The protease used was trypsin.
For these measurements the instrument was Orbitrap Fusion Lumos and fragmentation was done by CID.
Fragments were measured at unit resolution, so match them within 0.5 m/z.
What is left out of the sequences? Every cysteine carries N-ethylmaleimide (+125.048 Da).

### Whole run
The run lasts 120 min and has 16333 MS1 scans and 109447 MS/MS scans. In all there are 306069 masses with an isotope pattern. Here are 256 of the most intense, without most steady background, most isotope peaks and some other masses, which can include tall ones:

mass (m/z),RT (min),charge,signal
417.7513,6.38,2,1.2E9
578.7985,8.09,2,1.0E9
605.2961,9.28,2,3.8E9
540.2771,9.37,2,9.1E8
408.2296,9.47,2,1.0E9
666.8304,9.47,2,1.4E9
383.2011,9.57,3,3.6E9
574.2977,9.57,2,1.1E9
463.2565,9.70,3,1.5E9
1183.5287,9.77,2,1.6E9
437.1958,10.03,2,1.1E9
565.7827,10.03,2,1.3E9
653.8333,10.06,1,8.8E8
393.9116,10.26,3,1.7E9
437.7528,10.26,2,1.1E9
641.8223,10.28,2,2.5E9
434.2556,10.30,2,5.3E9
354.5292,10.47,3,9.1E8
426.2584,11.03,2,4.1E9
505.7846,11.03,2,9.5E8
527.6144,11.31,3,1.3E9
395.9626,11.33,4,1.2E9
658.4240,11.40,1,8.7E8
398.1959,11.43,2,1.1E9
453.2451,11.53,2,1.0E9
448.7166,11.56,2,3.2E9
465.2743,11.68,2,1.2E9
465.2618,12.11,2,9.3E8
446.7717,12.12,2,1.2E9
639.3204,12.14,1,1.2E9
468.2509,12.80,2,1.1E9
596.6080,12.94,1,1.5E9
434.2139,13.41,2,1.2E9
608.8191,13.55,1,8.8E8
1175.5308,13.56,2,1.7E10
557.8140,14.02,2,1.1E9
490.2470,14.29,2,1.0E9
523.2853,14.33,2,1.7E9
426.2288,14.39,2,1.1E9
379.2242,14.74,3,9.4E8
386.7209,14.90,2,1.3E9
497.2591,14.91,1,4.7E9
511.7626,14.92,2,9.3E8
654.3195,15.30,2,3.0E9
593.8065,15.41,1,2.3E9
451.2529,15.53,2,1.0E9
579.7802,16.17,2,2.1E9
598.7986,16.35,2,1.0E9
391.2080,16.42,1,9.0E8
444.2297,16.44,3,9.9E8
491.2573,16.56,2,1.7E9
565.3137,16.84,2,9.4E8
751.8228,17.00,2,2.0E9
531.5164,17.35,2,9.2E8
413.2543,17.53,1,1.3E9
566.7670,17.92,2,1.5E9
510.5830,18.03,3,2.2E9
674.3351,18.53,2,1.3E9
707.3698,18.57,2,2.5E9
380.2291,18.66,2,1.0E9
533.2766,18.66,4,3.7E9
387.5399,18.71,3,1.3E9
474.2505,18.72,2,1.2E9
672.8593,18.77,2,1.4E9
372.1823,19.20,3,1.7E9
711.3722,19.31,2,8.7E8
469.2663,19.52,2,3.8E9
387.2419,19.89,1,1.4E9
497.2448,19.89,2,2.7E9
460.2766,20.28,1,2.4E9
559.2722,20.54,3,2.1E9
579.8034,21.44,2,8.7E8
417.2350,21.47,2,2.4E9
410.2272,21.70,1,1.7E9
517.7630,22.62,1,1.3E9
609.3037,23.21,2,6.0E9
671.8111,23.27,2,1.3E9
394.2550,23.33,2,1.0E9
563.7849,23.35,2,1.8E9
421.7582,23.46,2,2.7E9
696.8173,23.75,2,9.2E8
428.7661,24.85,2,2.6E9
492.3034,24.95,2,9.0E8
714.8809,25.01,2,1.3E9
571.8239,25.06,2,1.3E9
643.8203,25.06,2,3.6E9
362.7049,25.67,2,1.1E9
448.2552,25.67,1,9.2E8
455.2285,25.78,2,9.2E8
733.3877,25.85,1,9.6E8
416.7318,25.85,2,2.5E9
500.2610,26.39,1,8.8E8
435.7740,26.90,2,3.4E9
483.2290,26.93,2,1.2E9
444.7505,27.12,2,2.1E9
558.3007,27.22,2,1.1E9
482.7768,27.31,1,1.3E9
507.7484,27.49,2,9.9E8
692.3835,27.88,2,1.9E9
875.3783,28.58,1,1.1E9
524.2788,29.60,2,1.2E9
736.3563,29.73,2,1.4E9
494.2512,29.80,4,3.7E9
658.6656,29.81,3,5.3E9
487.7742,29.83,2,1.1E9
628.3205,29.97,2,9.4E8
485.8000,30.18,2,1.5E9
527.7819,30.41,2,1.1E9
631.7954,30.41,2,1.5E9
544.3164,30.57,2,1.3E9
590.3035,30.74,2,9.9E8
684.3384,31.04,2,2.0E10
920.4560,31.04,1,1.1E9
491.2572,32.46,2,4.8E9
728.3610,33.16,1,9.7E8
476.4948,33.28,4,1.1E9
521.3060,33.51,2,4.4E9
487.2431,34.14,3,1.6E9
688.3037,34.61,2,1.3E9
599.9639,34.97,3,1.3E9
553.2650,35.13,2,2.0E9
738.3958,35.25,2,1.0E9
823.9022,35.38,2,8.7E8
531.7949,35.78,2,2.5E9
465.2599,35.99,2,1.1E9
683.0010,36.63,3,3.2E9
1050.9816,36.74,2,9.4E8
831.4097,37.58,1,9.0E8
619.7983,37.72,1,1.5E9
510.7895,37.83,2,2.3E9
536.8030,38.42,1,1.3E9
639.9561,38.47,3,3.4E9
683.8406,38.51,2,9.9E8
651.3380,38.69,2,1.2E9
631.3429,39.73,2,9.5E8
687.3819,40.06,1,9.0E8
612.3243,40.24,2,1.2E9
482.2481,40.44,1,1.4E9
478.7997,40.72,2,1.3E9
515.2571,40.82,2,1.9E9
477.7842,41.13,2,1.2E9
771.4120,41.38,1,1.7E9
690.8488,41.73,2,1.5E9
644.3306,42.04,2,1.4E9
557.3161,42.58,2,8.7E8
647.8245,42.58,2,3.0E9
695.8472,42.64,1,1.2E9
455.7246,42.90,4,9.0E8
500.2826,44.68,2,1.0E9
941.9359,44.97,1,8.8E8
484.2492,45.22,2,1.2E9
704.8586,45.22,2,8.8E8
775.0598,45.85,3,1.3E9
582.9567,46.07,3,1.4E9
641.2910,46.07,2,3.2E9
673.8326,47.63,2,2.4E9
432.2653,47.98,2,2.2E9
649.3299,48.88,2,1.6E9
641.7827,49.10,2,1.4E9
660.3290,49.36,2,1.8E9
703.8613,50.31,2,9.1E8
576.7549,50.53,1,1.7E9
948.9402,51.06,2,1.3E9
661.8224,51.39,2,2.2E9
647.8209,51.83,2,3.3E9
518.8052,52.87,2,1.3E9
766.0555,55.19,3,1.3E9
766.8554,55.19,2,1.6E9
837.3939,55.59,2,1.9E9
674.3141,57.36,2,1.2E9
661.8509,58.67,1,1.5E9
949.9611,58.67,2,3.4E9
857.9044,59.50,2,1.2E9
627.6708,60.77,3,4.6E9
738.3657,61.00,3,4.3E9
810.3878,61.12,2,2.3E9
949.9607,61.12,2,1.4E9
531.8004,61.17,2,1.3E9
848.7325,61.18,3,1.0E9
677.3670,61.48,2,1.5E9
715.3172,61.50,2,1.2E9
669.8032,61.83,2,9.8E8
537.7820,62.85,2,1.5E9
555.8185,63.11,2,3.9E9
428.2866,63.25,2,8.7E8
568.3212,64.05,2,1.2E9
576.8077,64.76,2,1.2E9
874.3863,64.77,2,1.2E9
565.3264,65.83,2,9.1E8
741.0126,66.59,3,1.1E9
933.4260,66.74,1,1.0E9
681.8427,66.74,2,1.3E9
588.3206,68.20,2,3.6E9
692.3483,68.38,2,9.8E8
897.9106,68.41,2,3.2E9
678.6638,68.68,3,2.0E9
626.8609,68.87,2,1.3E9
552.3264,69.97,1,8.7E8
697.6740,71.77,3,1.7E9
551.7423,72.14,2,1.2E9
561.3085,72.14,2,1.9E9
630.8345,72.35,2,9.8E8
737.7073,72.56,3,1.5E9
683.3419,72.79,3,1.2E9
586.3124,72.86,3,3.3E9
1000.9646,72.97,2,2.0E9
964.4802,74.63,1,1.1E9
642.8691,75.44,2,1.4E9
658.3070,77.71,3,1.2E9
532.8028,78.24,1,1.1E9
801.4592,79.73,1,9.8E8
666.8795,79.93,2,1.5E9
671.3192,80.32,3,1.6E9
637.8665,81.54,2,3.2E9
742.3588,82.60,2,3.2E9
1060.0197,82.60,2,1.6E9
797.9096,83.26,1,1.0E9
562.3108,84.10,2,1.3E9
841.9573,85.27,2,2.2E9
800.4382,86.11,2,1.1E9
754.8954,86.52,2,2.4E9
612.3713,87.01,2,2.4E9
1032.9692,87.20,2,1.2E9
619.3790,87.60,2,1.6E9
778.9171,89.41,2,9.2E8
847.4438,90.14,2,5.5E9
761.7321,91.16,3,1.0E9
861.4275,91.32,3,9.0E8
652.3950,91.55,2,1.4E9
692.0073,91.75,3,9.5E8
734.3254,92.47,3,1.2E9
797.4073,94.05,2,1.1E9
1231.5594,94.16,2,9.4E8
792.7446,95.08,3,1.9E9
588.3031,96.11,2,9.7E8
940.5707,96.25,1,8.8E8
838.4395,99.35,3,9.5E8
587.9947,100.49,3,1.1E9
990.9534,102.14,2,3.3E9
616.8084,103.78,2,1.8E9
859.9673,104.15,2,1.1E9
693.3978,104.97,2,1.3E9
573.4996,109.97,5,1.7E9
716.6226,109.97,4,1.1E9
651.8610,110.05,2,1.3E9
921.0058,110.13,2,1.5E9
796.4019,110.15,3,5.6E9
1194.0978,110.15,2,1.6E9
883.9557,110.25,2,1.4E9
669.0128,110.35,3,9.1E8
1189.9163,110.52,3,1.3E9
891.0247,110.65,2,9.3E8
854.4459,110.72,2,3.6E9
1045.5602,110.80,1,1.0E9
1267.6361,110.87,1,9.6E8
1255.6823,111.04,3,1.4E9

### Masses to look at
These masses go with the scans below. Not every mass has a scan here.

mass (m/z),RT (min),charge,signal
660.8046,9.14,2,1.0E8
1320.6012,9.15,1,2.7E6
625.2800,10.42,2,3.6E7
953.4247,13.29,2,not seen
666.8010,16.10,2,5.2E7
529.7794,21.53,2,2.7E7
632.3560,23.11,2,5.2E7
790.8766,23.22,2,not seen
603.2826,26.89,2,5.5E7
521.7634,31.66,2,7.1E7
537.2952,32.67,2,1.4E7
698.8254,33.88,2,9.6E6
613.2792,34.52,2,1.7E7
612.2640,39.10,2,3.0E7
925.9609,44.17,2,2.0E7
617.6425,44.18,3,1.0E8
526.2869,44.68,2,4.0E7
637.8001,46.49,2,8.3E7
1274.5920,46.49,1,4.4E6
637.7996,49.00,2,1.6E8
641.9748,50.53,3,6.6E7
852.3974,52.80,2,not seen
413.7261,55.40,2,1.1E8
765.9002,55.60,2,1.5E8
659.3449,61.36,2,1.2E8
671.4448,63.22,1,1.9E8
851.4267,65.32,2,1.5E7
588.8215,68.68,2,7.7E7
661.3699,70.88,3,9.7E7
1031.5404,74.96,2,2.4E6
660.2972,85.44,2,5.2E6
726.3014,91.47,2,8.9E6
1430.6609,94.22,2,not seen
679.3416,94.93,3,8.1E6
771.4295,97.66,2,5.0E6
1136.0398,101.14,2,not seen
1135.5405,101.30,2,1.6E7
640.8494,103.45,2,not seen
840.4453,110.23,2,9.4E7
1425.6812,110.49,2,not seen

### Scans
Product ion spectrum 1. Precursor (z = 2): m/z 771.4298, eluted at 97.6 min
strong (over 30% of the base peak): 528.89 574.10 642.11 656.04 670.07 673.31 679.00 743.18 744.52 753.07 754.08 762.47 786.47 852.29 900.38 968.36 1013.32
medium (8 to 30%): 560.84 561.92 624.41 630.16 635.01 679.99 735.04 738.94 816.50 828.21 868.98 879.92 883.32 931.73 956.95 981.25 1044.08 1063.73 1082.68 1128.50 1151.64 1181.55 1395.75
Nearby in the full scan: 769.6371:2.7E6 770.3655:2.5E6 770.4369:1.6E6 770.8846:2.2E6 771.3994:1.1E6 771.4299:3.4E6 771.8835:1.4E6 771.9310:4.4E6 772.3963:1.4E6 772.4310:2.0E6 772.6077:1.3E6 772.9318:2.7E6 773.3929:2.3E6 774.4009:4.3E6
Fragment assignments: 574.10: y5, 673.31: y6, 786.47: y7, 900.38: y8, 1013.32: y9, 1128.50: y10, 528.89: b5, 642.11: b6, 968.36: b9, 1181.55: b11, 1395.75: b13, 883.32: y8-NH3, 762.47: precursor-H2O++
Possible identities:
1. ALDNDLNLVNVITK - 99%

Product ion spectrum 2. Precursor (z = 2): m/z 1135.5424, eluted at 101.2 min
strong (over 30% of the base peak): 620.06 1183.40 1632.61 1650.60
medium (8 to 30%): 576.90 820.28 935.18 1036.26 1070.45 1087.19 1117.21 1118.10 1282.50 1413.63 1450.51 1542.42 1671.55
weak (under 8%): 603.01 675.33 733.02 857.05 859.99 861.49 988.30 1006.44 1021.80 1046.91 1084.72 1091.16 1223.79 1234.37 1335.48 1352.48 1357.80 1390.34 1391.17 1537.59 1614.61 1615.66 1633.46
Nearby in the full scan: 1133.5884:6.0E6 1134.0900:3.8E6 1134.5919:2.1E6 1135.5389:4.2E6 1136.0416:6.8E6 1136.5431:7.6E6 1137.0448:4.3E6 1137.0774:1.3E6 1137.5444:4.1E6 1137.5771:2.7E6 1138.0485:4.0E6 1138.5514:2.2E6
Fragment assignments: 620.06: y5, 733.02: y6, 820.28: y7, 935.18: y8, 1036.26: y9, 1183.40: y10, 1282.50: y11, 1413.63: y12, 1542.42: y13, 1671.55: y14, 1021.80: y18++, 857.05: b8, 988.30: b9, 1087.19: b10, 1234.37: b11, 1335.48: b12, 1450.51: b13, 1537.59: b14, 1650.60: b15, 603.01: y5-NH3, 1070.45: b10-NH3, 1632.61: b15-H2O
Possible identities:
1. VQNSGLEEMVFTDSIPYANR - 99%

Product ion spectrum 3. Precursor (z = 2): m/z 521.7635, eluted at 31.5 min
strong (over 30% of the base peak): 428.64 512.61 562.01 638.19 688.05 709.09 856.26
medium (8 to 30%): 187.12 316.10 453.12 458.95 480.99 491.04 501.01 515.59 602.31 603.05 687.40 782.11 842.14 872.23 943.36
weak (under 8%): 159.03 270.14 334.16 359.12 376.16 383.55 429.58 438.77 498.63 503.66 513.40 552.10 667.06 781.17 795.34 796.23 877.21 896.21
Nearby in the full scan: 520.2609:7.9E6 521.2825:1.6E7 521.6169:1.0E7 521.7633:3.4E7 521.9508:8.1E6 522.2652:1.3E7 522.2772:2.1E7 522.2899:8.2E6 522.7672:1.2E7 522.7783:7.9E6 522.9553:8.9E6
Fragment assignments: 376.16: y4, 491.04: y5, 562.01: y6, 709.09: y7, 856.26: y8, 428.64: y8++, 943.36: y9, 187.12: b2, 334.16: b3, 480.99: b4, 552.10: b5, 667.06: b6, 896.21: b9, 359.12: y4-NH3, 316.10: b3-H2O, 159.03: a2, 453.12: a4, 512.61: precursor-H2O++
Possible identities:
1. VSFFADGTAK - 99%

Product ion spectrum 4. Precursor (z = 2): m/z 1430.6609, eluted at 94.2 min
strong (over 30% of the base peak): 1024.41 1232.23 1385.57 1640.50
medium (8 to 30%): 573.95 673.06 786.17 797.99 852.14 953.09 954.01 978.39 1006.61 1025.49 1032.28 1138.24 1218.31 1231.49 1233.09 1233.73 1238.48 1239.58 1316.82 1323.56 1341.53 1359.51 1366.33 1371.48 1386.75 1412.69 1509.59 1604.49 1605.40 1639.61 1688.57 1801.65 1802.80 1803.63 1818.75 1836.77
Fragment assignments: 1024.41: y10, 1238.48: y12, 1639.61: y16, 1802.80: y17, 1316.82: y24++, 1604.49: b14-NH3, 1818.75: b16-NH3, 1025.49: y10 isotope, 1239.58: y12 isotope, 1605.40: b14-NH3 isotope, 1803.63: y17 isotope
Possible identities:
1. QVFDYGSPYYSSNLTIATSSTDDSIK as its M+1 isotope - 70%
2. Q[Deamidated]VFDYGSPYYSSNLTIATSSTDDSIK - 15%
3. none of these - 15%
The 1 Da shift has two readings: isotope or deamidation.

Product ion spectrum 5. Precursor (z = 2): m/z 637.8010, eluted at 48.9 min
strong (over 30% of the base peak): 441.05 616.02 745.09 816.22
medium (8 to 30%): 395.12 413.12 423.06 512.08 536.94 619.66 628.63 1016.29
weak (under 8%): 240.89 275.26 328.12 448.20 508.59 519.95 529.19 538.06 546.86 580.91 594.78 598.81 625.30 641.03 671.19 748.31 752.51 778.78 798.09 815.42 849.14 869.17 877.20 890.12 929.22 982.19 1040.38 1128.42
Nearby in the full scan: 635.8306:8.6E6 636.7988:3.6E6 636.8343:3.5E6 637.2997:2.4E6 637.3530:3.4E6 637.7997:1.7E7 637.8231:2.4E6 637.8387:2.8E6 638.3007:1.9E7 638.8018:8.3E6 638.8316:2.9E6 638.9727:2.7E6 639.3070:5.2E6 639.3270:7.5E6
Fragment assignments: 616.02: y4, 745.09: y5, 816.22: y6, 929.22: y7, 1016.29: y8, 508.59: y8++, 798.09: y6-H2O, 240.89: b2-H2O, 328.12: b3-H2O, 441.05: b4-H2O, 512.08: b5-H2O, 641.03: b6-H2O, 869.17: b7-H2O, 982.19: b8-H2O, 628.63: precursor-H2O++
Possible identities:
1. EESIAECLQK - 99%

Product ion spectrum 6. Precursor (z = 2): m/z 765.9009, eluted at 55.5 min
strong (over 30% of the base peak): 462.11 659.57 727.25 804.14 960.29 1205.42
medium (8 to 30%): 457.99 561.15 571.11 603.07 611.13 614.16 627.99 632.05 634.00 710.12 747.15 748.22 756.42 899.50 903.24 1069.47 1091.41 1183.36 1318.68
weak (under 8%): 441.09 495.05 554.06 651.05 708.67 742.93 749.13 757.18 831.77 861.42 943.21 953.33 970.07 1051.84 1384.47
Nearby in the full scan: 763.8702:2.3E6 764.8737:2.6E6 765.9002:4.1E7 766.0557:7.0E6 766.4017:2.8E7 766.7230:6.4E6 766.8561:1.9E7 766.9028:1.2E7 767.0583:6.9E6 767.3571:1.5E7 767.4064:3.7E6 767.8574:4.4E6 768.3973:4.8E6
Fragment assignments: 462.11: y4, 561.15: y5, 632.05: y6, 747.15: y7, 804.14: y8, 903.24: y9, 960.29: y10, 1091.41: y11, 1205.42: y12, 603.07: y12++, 1318.68: y13, 659.57: y13++, 571.11: b5, 627.99: b6, 727.25: b7, 899.50: b9, 1069.47: b11, 1183.36: b12, 1384.47: b14, 614.16: y6-H2O, 943.21: y10-NH3, 554.06: b5-NH3, 611.13: b6-NH3, 710.12: b7-NH3, 953.33: b10-NH3, 748.22: y7 isotope
Possible identities:
1. IVINMGVGDAVNNSK - 99%

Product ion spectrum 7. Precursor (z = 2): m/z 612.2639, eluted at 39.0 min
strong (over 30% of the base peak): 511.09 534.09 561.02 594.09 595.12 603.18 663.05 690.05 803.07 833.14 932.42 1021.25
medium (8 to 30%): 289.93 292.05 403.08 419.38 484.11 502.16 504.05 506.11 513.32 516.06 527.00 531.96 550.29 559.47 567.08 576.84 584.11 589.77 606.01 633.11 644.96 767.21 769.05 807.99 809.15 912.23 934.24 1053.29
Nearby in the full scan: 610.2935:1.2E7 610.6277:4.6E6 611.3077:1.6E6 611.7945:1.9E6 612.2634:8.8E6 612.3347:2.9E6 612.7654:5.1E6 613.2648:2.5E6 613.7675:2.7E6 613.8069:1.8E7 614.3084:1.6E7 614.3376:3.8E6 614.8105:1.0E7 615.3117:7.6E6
Fragment assignments: 289.93: y2, 1021.25: y9, 511.09: y9++, 403.08: b4, 502.16: b5, 934.24: b9, 484.11: b5-H2O
Possible identities:
1. SDAEVTEAMDR - 95%

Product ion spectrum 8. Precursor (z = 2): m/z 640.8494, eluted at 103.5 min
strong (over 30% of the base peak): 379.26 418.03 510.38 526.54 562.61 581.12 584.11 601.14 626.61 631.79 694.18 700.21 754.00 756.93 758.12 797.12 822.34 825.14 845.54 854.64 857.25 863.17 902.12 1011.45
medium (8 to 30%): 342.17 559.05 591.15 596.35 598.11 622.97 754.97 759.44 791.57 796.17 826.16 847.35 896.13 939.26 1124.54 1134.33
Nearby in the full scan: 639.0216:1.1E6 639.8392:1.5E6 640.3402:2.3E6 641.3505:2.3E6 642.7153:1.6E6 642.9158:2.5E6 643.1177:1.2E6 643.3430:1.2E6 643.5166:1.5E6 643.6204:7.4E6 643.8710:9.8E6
Fragment assignments: 418.03: y4, 581.12: y5, 694.18: y6, 825.14: y7, 896.13: y8, 1011.45: y9, 1124.54: y10, 562.61: y10++, 700.21: b7, 863.17: b8, 1134.33: b11, 559.05: a6, 631.79: precursor-H2O++, 826.16: y7 isotope
Possible identities:
1. GVLDAMLYTVAK - 99%

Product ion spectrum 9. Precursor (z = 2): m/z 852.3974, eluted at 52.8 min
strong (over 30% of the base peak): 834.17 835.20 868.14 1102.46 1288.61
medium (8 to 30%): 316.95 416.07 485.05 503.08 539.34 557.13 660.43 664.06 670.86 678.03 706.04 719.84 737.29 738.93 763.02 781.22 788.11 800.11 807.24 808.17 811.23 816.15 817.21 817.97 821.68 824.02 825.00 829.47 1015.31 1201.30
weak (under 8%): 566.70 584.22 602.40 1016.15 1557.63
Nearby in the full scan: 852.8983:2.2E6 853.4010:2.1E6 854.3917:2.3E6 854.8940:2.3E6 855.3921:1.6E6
Fragment assignments: 664.06: y6, 811.23: y7, 868.14: y8, 1015.31: y9, 1102.46: y10, 1201.30: y11, 1288.61: y12, 316.95: b3, 416.07: b4, 503.08: b5, 602.40: b6, 1557.63: b15, 485.05: b5-H2O, 584.22: b6-H2O, 1016.15: y9 isotope
Possible identities:
1. SNDVSVSFGFNNTSTK - 99%

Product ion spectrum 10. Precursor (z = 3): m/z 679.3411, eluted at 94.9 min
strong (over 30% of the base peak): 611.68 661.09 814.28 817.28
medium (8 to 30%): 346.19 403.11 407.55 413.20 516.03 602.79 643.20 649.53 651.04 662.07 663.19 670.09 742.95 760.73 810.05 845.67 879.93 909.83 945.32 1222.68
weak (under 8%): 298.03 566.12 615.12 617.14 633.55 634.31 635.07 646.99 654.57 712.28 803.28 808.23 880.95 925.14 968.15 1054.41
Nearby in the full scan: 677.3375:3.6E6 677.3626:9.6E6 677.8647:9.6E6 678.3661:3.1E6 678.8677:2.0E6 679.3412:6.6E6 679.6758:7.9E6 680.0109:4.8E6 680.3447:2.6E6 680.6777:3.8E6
Fragment assignments: 346.19: y3, 403.11: y4, 516.03: y5, 925.14: y8, 1054.41: y9, 1222.68: y11, 611.68: y11++, 646.99: y12++, 814.28: b7, 407.55: b7++, 760.73: b13++, 817.28: b14++, 845.67: b15++, 909.83: b16++, 945.32: b17++, 602.79: y11-H2O++, 808.23: b14-H2O++
Possible identities:
1. HLYESLAPAEDFFIGQAK - 99%

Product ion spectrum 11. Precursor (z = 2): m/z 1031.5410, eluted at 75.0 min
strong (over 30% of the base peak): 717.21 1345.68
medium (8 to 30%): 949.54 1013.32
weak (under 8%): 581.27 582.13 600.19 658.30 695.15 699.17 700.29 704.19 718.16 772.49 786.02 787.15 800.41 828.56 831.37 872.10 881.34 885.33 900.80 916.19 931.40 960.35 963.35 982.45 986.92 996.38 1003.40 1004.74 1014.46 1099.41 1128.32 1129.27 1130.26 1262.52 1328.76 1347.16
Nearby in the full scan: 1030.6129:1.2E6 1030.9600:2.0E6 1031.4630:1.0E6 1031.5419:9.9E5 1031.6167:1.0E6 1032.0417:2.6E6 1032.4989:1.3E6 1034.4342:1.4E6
Fragment assignments: 717.21: y7, 931.40: y9, 1099.41: y11, 1262.52: y12, 800.41: b7, 963.35: b8, 1345.68: b12, 699.17: y7-H2O, 718.16: y7 isotope
Possible identities:
1. RLTQMGIYPAVDPLASSSR - 90%

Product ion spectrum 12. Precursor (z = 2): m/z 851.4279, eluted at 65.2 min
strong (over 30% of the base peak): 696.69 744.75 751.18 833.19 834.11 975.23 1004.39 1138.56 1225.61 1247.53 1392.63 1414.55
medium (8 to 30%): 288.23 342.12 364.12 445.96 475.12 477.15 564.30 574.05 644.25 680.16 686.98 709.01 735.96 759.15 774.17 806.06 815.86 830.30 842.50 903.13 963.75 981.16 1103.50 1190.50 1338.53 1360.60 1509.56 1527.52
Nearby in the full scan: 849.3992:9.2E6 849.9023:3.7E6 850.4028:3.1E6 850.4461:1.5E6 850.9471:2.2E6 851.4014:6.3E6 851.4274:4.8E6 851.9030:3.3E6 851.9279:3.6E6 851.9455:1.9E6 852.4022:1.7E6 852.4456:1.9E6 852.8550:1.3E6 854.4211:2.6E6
Fragment assignments: 1004.39: y8, 1103.50: y9, 1190.50: y10, 1247.53: y11, 1360.60: y12, 744.75: y13++, 342.12: b3, 735.96: y13-H2O++, 842.50: precursor-H2O++
Possible identities:
1. VNQIGSVTESLQACK - 65%
2. VNQIGSVTESIQACK - 35%
These differ only by I and L, which have the same mass.

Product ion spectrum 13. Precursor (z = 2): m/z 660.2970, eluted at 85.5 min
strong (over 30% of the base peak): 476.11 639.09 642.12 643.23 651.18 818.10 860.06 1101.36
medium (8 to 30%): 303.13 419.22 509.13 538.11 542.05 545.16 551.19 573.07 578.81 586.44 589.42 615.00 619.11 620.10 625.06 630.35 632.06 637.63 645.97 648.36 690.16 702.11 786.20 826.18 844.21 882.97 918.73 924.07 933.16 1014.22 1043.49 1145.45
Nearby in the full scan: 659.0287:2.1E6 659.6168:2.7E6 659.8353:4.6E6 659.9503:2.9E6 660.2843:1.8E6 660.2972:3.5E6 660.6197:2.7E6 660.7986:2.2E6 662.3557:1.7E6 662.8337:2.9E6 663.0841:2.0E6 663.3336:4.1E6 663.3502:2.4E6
Fragment assignments: 419.22: y3, 476.11: y4, 639.09: y5, 786.20: y6, 1014.22: y7, 1101.36: y8, 551.19: y8++, 844.21: b6, 1145.45: b9, 826.18: b6-H2O, 651.18: precursor-H2O++
Possible identities:
1. FASCFYGPFR - 99%

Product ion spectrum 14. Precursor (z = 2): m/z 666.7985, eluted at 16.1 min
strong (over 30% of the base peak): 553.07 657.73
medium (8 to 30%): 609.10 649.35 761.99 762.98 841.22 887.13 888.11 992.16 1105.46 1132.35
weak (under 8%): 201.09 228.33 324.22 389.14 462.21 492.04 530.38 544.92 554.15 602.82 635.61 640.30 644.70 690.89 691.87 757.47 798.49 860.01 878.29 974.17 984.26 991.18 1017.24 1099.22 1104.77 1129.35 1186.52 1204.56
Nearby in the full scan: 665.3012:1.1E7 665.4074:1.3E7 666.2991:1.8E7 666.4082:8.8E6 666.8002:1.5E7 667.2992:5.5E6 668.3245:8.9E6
Fragment assignments: 462.21: y3, 761.99: y6, 991.18: y8, 553.07: y9++, 228.33: b2, 1186.52: y10-NH3, 324.22: b3-NH3, 657.73: precursor-H2O++
Possible identities:
1. QVLNDADNSCK as its M+1 isotope - 65%
2. QVLNDADN[Deamidated]SCK - 20%
3. QVLN[Deamidated]DADNSCK - 10%
The 1 Da shift has two readings: isotope or deamidation.

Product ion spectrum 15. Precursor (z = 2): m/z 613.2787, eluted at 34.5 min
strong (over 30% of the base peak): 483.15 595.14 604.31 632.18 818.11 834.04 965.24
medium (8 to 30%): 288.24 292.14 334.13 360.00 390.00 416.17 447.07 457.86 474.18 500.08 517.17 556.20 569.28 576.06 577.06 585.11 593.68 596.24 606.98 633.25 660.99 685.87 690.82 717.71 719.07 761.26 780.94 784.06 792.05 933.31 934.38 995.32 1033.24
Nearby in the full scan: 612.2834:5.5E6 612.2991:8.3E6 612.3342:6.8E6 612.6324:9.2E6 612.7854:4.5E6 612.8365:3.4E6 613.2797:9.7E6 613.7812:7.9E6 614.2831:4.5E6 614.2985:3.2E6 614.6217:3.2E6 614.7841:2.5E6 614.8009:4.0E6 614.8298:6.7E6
Fragment assignments: 416.17: y3, 517.17: y4, 632.18: y5, 761.26: y6, 818.11: y7, 965.24: y8, 483.15: y8++, 390.00: b3-H2O, 447.07: b4-H2O, 576.06: b5-H2O, 1033.24: b9-H2O, 604.31: precursor-H2O++, 577.06: b5-H2O isotope, 633.25: y5 isotope
Possible identities:
1. EMFGEDTQIR - 99%

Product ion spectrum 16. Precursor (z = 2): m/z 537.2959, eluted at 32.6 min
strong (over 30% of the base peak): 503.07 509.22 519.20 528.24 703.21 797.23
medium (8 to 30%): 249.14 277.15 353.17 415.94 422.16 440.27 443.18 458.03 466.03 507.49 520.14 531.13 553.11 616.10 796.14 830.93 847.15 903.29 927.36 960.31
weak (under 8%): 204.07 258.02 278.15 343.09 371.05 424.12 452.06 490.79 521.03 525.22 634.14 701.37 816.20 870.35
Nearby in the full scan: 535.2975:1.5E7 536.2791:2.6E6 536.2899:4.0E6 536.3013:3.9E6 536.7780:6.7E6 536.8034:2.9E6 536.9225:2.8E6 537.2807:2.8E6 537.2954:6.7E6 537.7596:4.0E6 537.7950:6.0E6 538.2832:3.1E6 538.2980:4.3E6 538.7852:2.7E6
Fragment assignments: 204.07: y2, 415.94: y4, 503.07: y5, 616.10: y6, 703.21: y7, 816.20: y8, 903.29: y9, 452.06: y9++, 960.31: y10, 258.02: b3, 371.05: b4, 458.03: b5, 870.35: b9, 927.36: b10, 443.18: y9-H2O++, 353.17: b4-H2O, 553.11: b6-H2O, 343.09: a4, 528.24: precursor-H2O++
Possible identities:
1. IGSLSISPDGK - 99%

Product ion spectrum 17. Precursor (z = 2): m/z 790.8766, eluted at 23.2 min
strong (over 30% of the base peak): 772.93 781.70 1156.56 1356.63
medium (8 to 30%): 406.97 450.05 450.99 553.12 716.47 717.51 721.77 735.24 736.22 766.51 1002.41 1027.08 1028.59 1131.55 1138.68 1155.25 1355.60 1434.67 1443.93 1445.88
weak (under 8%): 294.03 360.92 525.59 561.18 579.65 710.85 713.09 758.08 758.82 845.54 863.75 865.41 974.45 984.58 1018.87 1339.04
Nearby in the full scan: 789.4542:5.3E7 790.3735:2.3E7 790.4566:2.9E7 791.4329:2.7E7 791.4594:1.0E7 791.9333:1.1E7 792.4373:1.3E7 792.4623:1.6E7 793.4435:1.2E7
Fragment assignments: 450.05: y4, 735.24: y7, 1027.08: y9, 1155.25: y10, 1355.60: y12, 721.77: y13++, 553.12: b5, 716.47: b6, 561.18: y5-H2O, 294.03: b3-H2O, 406.97: b4-H2O, 781.70: precursor-H2O++
Possible identities:
1. HSSIQYEGVETMAK as its M+1 isotope - 99%

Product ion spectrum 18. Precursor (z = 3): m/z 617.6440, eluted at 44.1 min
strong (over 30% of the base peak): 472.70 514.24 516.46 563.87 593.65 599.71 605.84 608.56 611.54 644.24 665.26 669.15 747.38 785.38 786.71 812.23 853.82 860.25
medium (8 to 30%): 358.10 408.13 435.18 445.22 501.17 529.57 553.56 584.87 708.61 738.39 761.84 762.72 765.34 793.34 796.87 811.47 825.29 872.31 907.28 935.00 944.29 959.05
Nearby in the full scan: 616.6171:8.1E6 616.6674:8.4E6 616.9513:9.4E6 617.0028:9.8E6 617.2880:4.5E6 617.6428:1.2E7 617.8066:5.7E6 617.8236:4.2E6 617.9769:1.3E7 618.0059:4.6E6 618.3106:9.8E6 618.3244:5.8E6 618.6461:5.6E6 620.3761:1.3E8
Fragment assignments: 435.18: y3, 665.26: y5, 793.34: y6, 907.28: y8, 669.15: y12++, 747.38: y13++, 796.87: y14++, 825.29: y15++, 853.82: y16++, 358.10: b5, 514.24: b6, 408.13: b9++, 944.29: b10, 472.70: b10++, 501.17: b11++, 529.57: b12++, 593.65: b13++, 644.24: b14++, 708.61: b15++, 765.34: b16++, 738.39: y13-H2O++, 584.87: b13-H2O++
Possible identities:
1. SGGGVRPGFEGGQTELFR - 99%

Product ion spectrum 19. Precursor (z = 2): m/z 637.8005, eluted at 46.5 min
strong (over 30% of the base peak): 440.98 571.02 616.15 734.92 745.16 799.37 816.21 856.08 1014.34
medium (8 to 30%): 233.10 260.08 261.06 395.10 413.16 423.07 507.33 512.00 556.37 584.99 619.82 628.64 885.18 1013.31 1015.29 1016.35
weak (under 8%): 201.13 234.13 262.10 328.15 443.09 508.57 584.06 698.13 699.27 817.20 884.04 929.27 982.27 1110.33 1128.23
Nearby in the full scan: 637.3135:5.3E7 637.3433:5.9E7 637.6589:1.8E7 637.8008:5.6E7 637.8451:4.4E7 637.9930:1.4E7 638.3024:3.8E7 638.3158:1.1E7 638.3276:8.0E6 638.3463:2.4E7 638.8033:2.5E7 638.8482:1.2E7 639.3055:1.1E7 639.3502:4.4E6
Same precursor as scan 5, but 2 min earlier. Shared peaks include scan 5's y4, y5, y6 and y7.
Fragment assignments: 616.15: y4, 745.16: y5, 816.21: y6, 929.27: y7, 1128.23: b9, 328.15: b3-H2O, 440.98: b4-H2O, 512.00: b5-H2O, 982.27: b8-H2O, 1110.33: b9-H2O, 628.64: precursor-H2O++, 817.20: y6 isotope
Possible identities:
1. EESIAECLQK - 99%

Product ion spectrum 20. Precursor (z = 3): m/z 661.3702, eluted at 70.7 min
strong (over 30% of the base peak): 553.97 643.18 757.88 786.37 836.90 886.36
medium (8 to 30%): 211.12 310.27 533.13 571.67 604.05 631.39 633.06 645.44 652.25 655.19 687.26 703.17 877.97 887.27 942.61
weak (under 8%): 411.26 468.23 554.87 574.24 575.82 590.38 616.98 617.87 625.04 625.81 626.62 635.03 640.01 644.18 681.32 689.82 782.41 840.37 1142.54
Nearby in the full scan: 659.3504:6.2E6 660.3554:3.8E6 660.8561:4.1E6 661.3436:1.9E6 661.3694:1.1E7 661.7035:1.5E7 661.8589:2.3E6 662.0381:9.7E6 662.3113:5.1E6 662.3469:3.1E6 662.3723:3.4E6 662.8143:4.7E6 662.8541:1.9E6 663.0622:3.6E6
Fragment assignments: 533.13: y5, 604.05: y6, 703.17: y7, 1142.54: y11, 571.67: y11++, 757.88: y14++, 786.37: y15++, 836.90: y16++, 886.36: y17++, 211.12: b2, 310.27: b3, 411.26: b4, 468.23: b5, 840.37: b8, 689.82: b13++, 631.39: b12-H2O++, 877.97: y17-NH3++ or y17-H2O++
Possible identities:
1. PLVTGPFKPENVVAGESIK - 99%

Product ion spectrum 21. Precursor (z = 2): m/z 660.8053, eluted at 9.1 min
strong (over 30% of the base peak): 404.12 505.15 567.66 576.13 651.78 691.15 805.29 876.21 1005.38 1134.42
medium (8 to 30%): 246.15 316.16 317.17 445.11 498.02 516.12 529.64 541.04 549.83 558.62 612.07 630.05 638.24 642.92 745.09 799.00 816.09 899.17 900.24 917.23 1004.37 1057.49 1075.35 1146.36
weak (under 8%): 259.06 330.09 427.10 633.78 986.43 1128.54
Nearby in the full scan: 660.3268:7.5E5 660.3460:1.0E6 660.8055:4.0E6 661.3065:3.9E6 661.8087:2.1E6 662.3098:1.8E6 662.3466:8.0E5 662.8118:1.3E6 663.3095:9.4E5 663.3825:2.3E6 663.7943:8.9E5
Fragment assignments: 246.15: y2, 317.17: y3, 404.12: y4, 505.15: y5, 576.13: y6, 691.15: y7, 805.29: y8, 876.21: y9, 1005.38: y10, 1134.42: y11, 567.66: y11++, 316.16: b3, 445.11: b4, 516.12: b5, 630.05: b6, 745.09: b7, 816.09: b8, 917.23: b9, 1004.37: b10, 1075.35: b11, 1146.36: b12, 427.10: b4-H2O, 498.02: b5-H2O, 612.07: b6-H2O, 899.17: b9-H2O, 986.43: b10-H2O, 1128.54: b12-H2O, 651.78: precursor-H2O++
Possible identities:
1. SVEEANDATSAAR - 99%

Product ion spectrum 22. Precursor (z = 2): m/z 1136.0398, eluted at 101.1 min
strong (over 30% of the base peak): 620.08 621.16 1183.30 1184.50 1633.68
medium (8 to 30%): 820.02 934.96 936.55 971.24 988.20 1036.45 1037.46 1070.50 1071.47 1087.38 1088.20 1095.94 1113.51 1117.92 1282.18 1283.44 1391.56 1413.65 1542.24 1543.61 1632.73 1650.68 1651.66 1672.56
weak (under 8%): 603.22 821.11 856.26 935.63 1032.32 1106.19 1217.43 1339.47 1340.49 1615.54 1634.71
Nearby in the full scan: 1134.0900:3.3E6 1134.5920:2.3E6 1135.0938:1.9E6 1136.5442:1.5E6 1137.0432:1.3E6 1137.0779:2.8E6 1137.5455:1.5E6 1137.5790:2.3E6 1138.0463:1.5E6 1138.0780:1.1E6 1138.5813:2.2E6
Fragment assignments: 620.08: y5, 820.02: y7, 934.96: y8, 1036.45: y9, 1183.30: y10, 1282.18: y11, 1413.65: y12, 988.20: b9, 1087.38: b10, 1650.68: b15, 603.22: y5-NH3, 971.24: b9-NH3, 1217.43: b11-NH3, 1632.73: b15-H2O, 621.16: y5 isotope, 1037.46: y9 isotope
Possible identities:
1. VQNSGLEEMVFTDSIPYANR as its M+1 isotope - 75%
2. VQNSGLEEMVFTDSIPYAN[Deamidated]R - 10%
3. none of these - 15%
The 1 Da shift has two readings: isotope or deamidation.

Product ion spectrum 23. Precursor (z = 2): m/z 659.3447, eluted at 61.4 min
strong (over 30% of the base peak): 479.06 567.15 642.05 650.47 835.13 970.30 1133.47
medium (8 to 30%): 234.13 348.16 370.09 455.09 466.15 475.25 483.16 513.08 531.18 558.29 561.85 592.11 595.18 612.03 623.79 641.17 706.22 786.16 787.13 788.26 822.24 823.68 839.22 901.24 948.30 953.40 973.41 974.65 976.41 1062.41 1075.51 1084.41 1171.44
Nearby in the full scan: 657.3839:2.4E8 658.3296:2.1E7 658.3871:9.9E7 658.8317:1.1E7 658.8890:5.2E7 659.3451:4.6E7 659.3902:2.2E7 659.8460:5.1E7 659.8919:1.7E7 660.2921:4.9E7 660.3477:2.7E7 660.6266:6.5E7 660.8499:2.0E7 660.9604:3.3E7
Fragment assignments: 234.13: y2, 348.16: y3, 479.06: y4, 592.11: y5, 706.22: y6, 835.13: y7, 948.30: y8, 1062.41: y9, 1133.47: y10, 567.15: y10++, 623.79: y11++, 370.09: b4, 483.16: b5, 839.22: b8, 970.30: b9, 1084.41: b10, 1171.44: b11, 558.29: y10-H2O++, 466.15: b5-NH3, 595.18: b6-NH3, 822.24: b8-NH3, 953.40: b9-NH3, 455.09: a5, 650.47: precursor-H2O++
Possible identities:
1. AIANIENLMNSK - 99%

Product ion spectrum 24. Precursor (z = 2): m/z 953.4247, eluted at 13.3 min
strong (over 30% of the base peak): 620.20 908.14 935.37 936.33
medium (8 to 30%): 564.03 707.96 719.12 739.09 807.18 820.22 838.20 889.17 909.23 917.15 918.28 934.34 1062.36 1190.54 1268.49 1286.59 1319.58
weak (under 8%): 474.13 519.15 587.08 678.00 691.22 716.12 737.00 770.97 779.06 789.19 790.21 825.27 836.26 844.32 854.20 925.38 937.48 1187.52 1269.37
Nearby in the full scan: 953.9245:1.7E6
Fragment assignments: 519.15: y4, 620.20: y5, 719.12: y6, 820.22: y7, 934.34: y8, 1062.36: y9, 1190.54: y10, 1319.58: y11, 474.13: b4, 587.08: b5, 716.12: b6, 844.32: b7, 1187.52: b10, 1286.59: b11, 707.96: y12-H2O++, 1268.49: b11-H2O
Possible identities:
1. SEQEIEQQNTVTDDNR - 99%

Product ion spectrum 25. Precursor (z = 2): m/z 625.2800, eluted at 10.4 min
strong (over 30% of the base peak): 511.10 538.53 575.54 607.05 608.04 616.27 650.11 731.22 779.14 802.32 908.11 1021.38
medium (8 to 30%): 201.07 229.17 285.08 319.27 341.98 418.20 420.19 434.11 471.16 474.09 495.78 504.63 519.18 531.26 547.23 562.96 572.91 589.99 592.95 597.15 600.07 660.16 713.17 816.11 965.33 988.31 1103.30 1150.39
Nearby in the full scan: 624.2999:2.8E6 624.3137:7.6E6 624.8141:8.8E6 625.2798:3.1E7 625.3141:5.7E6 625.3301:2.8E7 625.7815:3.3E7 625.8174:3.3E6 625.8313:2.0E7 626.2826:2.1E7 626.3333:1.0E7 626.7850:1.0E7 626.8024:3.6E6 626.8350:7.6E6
Fragment assignments: 319.27: y3, 434.11: y4, 562.96: y5, 650.11: y6, 779.14: y7, 908.11: y8, 1021.38: y9, 511.10: y9++, 1150.39: y10, 575.54: y10++, 229.17: b2, 341.98: b3, 471.16: b4, 600.07: b5, 816.11: b7, 988.31: b9, 201.07: a2, 616.27: precursor-H2O++
Possible identities:
1. VEIEESEDGSR - 99%

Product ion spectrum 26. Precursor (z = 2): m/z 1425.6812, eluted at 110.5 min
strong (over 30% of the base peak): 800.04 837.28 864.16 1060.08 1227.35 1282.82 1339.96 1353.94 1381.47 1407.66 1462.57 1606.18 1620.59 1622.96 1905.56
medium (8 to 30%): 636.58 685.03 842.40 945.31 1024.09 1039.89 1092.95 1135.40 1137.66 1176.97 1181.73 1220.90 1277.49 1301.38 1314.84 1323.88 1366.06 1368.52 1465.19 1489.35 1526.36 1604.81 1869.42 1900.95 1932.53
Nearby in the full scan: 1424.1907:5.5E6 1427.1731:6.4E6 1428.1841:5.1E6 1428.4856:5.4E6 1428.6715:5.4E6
Fragment assignments: no assignments
Possible identities: no peptide assigned

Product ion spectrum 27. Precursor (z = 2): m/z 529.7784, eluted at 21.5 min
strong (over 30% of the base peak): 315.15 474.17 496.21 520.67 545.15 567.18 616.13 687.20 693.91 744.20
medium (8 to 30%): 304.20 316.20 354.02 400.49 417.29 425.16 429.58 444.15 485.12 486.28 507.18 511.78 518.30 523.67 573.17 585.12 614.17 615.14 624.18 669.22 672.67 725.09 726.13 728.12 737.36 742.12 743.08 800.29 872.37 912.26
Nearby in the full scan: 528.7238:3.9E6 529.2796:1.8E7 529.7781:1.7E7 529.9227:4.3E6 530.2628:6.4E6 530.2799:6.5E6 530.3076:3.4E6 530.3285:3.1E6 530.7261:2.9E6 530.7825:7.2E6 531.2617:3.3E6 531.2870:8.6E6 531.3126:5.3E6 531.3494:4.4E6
Fragment assignments: 474.17: y4, 545.15: y5, 616.13: y6, 687.20: y7, 800.29: y8, 585.12: b6, 669.22: y7-H2O, 354.02: b3-H2O, 567.18: b6-H2O, 624.18: b7-H2O, 614.17: a7, 520.67: precursor-H2O++
Possible identities:
1. EEIAAAGLER - 98%

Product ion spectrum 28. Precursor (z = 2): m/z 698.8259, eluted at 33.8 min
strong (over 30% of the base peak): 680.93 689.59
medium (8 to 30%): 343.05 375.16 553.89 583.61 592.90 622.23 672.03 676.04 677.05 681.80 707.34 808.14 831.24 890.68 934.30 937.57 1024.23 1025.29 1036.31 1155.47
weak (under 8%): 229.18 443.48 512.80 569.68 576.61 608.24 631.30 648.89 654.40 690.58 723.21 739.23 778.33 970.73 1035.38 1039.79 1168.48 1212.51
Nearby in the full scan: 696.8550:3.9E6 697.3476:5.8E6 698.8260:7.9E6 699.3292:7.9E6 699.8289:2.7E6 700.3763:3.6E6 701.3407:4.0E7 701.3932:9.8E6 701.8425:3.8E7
Fragment assignments: 375.16: y3, 707.34: y6, 808.14: y7, 937.57: y8, 1024.23: y9, 512.80: y9++, 1155.47: y10, 689.59: precursor-H2O++, 1025.29: y9 isotope
Possible identities:
1. QIMSETNSMDLK - 99%

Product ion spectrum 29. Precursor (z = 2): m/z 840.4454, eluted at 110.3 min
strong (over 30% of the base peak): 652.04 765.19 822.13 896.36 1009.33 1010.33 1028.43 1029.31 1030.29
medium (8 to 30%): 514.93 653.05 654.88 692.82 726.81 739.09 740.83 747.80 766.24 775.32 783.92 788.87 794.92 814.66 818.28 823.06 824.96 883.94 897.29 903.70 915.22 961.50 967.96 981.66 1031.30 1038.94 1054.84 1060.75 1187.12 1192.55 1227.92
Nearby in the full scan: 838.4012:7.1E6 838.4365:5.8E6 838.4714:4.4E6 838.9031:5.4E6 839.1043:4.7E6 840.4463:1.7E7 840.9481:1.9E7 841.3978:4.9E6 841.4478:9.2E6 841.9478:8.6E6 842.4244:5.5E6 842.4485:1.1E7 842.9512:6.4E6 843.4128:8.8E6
Fragment assignments: 652.04: y5, 765.19: y6, 896.36: y7, 1009.33: y8, 915.22: b9, 1028.43: b10, 653.05: y5 isotope, 1010.33: y8 isotope, 1029.31: b10 isotope
Possible identities:
1. TASQGLLLMIPNMYK - 65%
2. TASQGLLLMLPNMYK - 15%
3. none of these - 20%
These differ only by I and L, which have the same mass.

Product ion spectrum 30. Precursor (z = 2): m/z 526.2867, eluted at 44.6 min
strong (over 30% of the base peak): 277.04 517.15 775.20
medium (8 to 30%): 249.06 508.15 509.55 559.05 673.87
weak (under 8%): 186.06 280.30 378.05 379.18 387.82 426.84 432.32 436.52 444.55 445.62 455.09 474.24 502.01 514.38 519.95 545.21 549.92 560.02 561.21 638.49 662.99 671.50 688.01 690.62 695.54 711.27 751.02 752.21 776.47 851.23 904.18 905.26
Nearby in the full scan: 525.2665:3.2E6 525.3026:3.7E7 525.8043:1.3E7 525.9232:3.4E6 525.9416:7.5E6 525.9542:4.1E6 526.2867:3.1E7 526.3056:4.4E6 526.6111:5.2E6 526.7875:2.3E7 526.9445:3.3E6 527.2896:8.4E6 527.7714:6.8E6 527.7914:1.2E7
Fragment assignments: 432.32: y4, 545.21: y5, 775.20: y7, 277.04: b2, 378.05: b3, 905.26: b8, 249.06: a2, 517.15: precursor-H2O++
Possible identities:
1. FETEITALK - 95%

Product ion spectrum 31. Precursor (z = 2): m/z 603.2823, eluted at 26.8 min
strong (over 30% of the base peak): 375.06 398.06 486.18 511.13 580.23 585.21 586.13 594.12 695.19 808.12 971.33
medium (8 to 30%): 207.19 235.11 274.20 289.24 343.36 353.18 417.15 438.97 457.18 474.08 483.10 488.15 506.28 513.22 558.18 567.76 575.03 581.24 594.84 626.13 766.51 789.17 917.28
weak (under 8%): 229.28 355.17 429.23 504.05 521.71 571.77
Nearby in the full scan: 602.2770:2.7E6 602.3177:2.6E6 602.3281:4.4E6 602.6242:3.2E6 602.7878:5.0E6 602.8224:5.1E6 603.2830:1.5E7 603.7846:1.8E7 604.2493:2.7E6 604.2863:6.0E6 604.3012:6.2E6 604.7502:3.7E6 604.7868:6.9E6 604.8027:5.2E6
Fragment assignments: 289.24: y2, 417.15: y3, 580.23: y4, 695.19: y5, 808.12: y6, 971.33: y7, 486.18: y7++, 567.76: y8++, 235.11: b2, 398.06: b3, 511.13: b4, 626.13: b5, 789.17: b6, 917.28: b7, 483.10: a4, 594.12: precursor-H2O++, 581.24: y4 isotope
Possible identities:
1. AYYLDYQNR - 99%

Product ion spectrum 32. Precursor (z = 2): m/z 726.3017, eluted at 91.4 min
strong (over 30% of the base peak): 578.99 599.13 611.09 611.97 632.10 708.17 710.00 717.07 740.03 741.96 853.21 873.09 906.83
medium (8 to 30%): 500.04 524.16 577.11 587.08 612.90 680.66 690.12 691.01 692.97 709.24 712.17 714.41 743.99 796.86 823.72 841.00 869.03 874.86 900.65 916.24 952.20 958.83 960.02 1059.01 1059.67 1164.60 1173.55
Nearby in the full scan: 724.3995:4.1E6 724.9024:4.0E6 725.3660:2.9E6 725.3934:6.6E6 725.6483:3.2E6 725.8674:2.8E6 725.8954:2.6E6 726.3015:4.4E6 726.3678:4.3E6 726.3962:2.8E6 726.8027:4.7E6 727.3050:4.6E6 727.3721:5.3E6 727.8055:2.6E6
Fragment assignments: 524.16: y4, 611.09: y5, 741.96: y6, 873.09: y7, 1059.01: y8, 1173.55: y9, 587.08: y9++, 578.99: b4, 710.00: b5, 841.00: b6, 692.97: b5-NH3, 717.07: precursor-H2O++
Possible identities:
1. DYNWMMSFTEK - 99%

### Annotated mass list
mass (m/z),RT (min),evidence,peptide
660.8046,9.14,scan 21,SVEEANDATSAAR
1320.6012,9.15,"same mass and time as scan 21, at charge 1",SVEEANDATSAAR
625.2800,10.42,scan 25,VEIEESEDGSR
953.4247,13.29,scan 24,SEQEIEQQNTVTDDNR
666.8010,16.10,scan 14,QVLNDADNSCK as its M+1 isotope (uncertain)
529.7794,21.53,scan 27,EEIAAAGLER
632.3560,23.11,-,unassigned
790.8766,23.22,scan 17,HSSIQYEGVETMAK as its M+1 isotope
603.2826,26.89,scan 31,AYYLDYQNR
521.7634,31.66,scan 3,VSFFADGTAK
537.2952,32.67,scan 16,IGSLSISPDGK
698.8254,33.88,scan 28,QIMSETNSMDLK
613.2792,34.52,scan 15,EMFGEDTQIR
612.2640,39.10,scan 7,SDAEVTEAMDR
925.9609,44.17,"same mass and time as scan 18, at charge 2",SGGGVRPGFEGGQTELFR
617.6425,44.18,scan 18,SGGGVRPGFEGGQTELFR
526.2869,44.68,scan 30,FETEITALK
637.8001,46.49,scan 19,EESIAECLQK
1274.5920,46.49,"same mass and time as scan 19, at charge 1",EESIAECLQK
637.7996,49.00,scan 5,EESIAECLQK
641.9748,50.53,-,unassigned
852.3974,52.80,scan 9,SNDVSVSFGFNNTSTK
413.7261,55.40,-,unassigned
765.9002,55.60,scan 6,IVINMGVGDAVNNSK
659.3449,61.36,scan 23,AIANIENLMNSK
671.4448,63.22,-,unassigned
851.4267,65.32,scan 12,VNQIGSVTESLQACK (I or L uncertain)
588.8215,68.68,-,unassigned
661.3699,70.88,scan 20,PLVTGPFKPENVVAGESIK
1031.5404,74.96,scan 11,RLTQMGIYPAVDPLASSSR
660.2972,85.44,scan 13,FASCFYGPFR
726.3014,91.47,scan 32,DYNWMMSFTEK
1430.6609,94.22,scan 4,QVFDYGSPYYSSNLTIATSSTDDSIK as its M+1 isotope (uncertain)
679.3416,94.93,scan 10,HLYESLAPAEDFFIGQAK
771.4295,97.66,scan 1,ALDNDLNLVNVITK
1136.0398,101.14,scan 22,VQNSGLEEMVFTDSIPYANR as its M+1 isotope (uncertain)
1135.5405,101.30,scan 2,VQNSGLEEMVFTDSIPYANR
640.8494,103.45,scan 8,GVLDAMLYTVAK
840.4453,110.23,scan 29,TASQGLLLMIPNMYK (uncertain)
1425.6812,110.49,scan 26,unassigned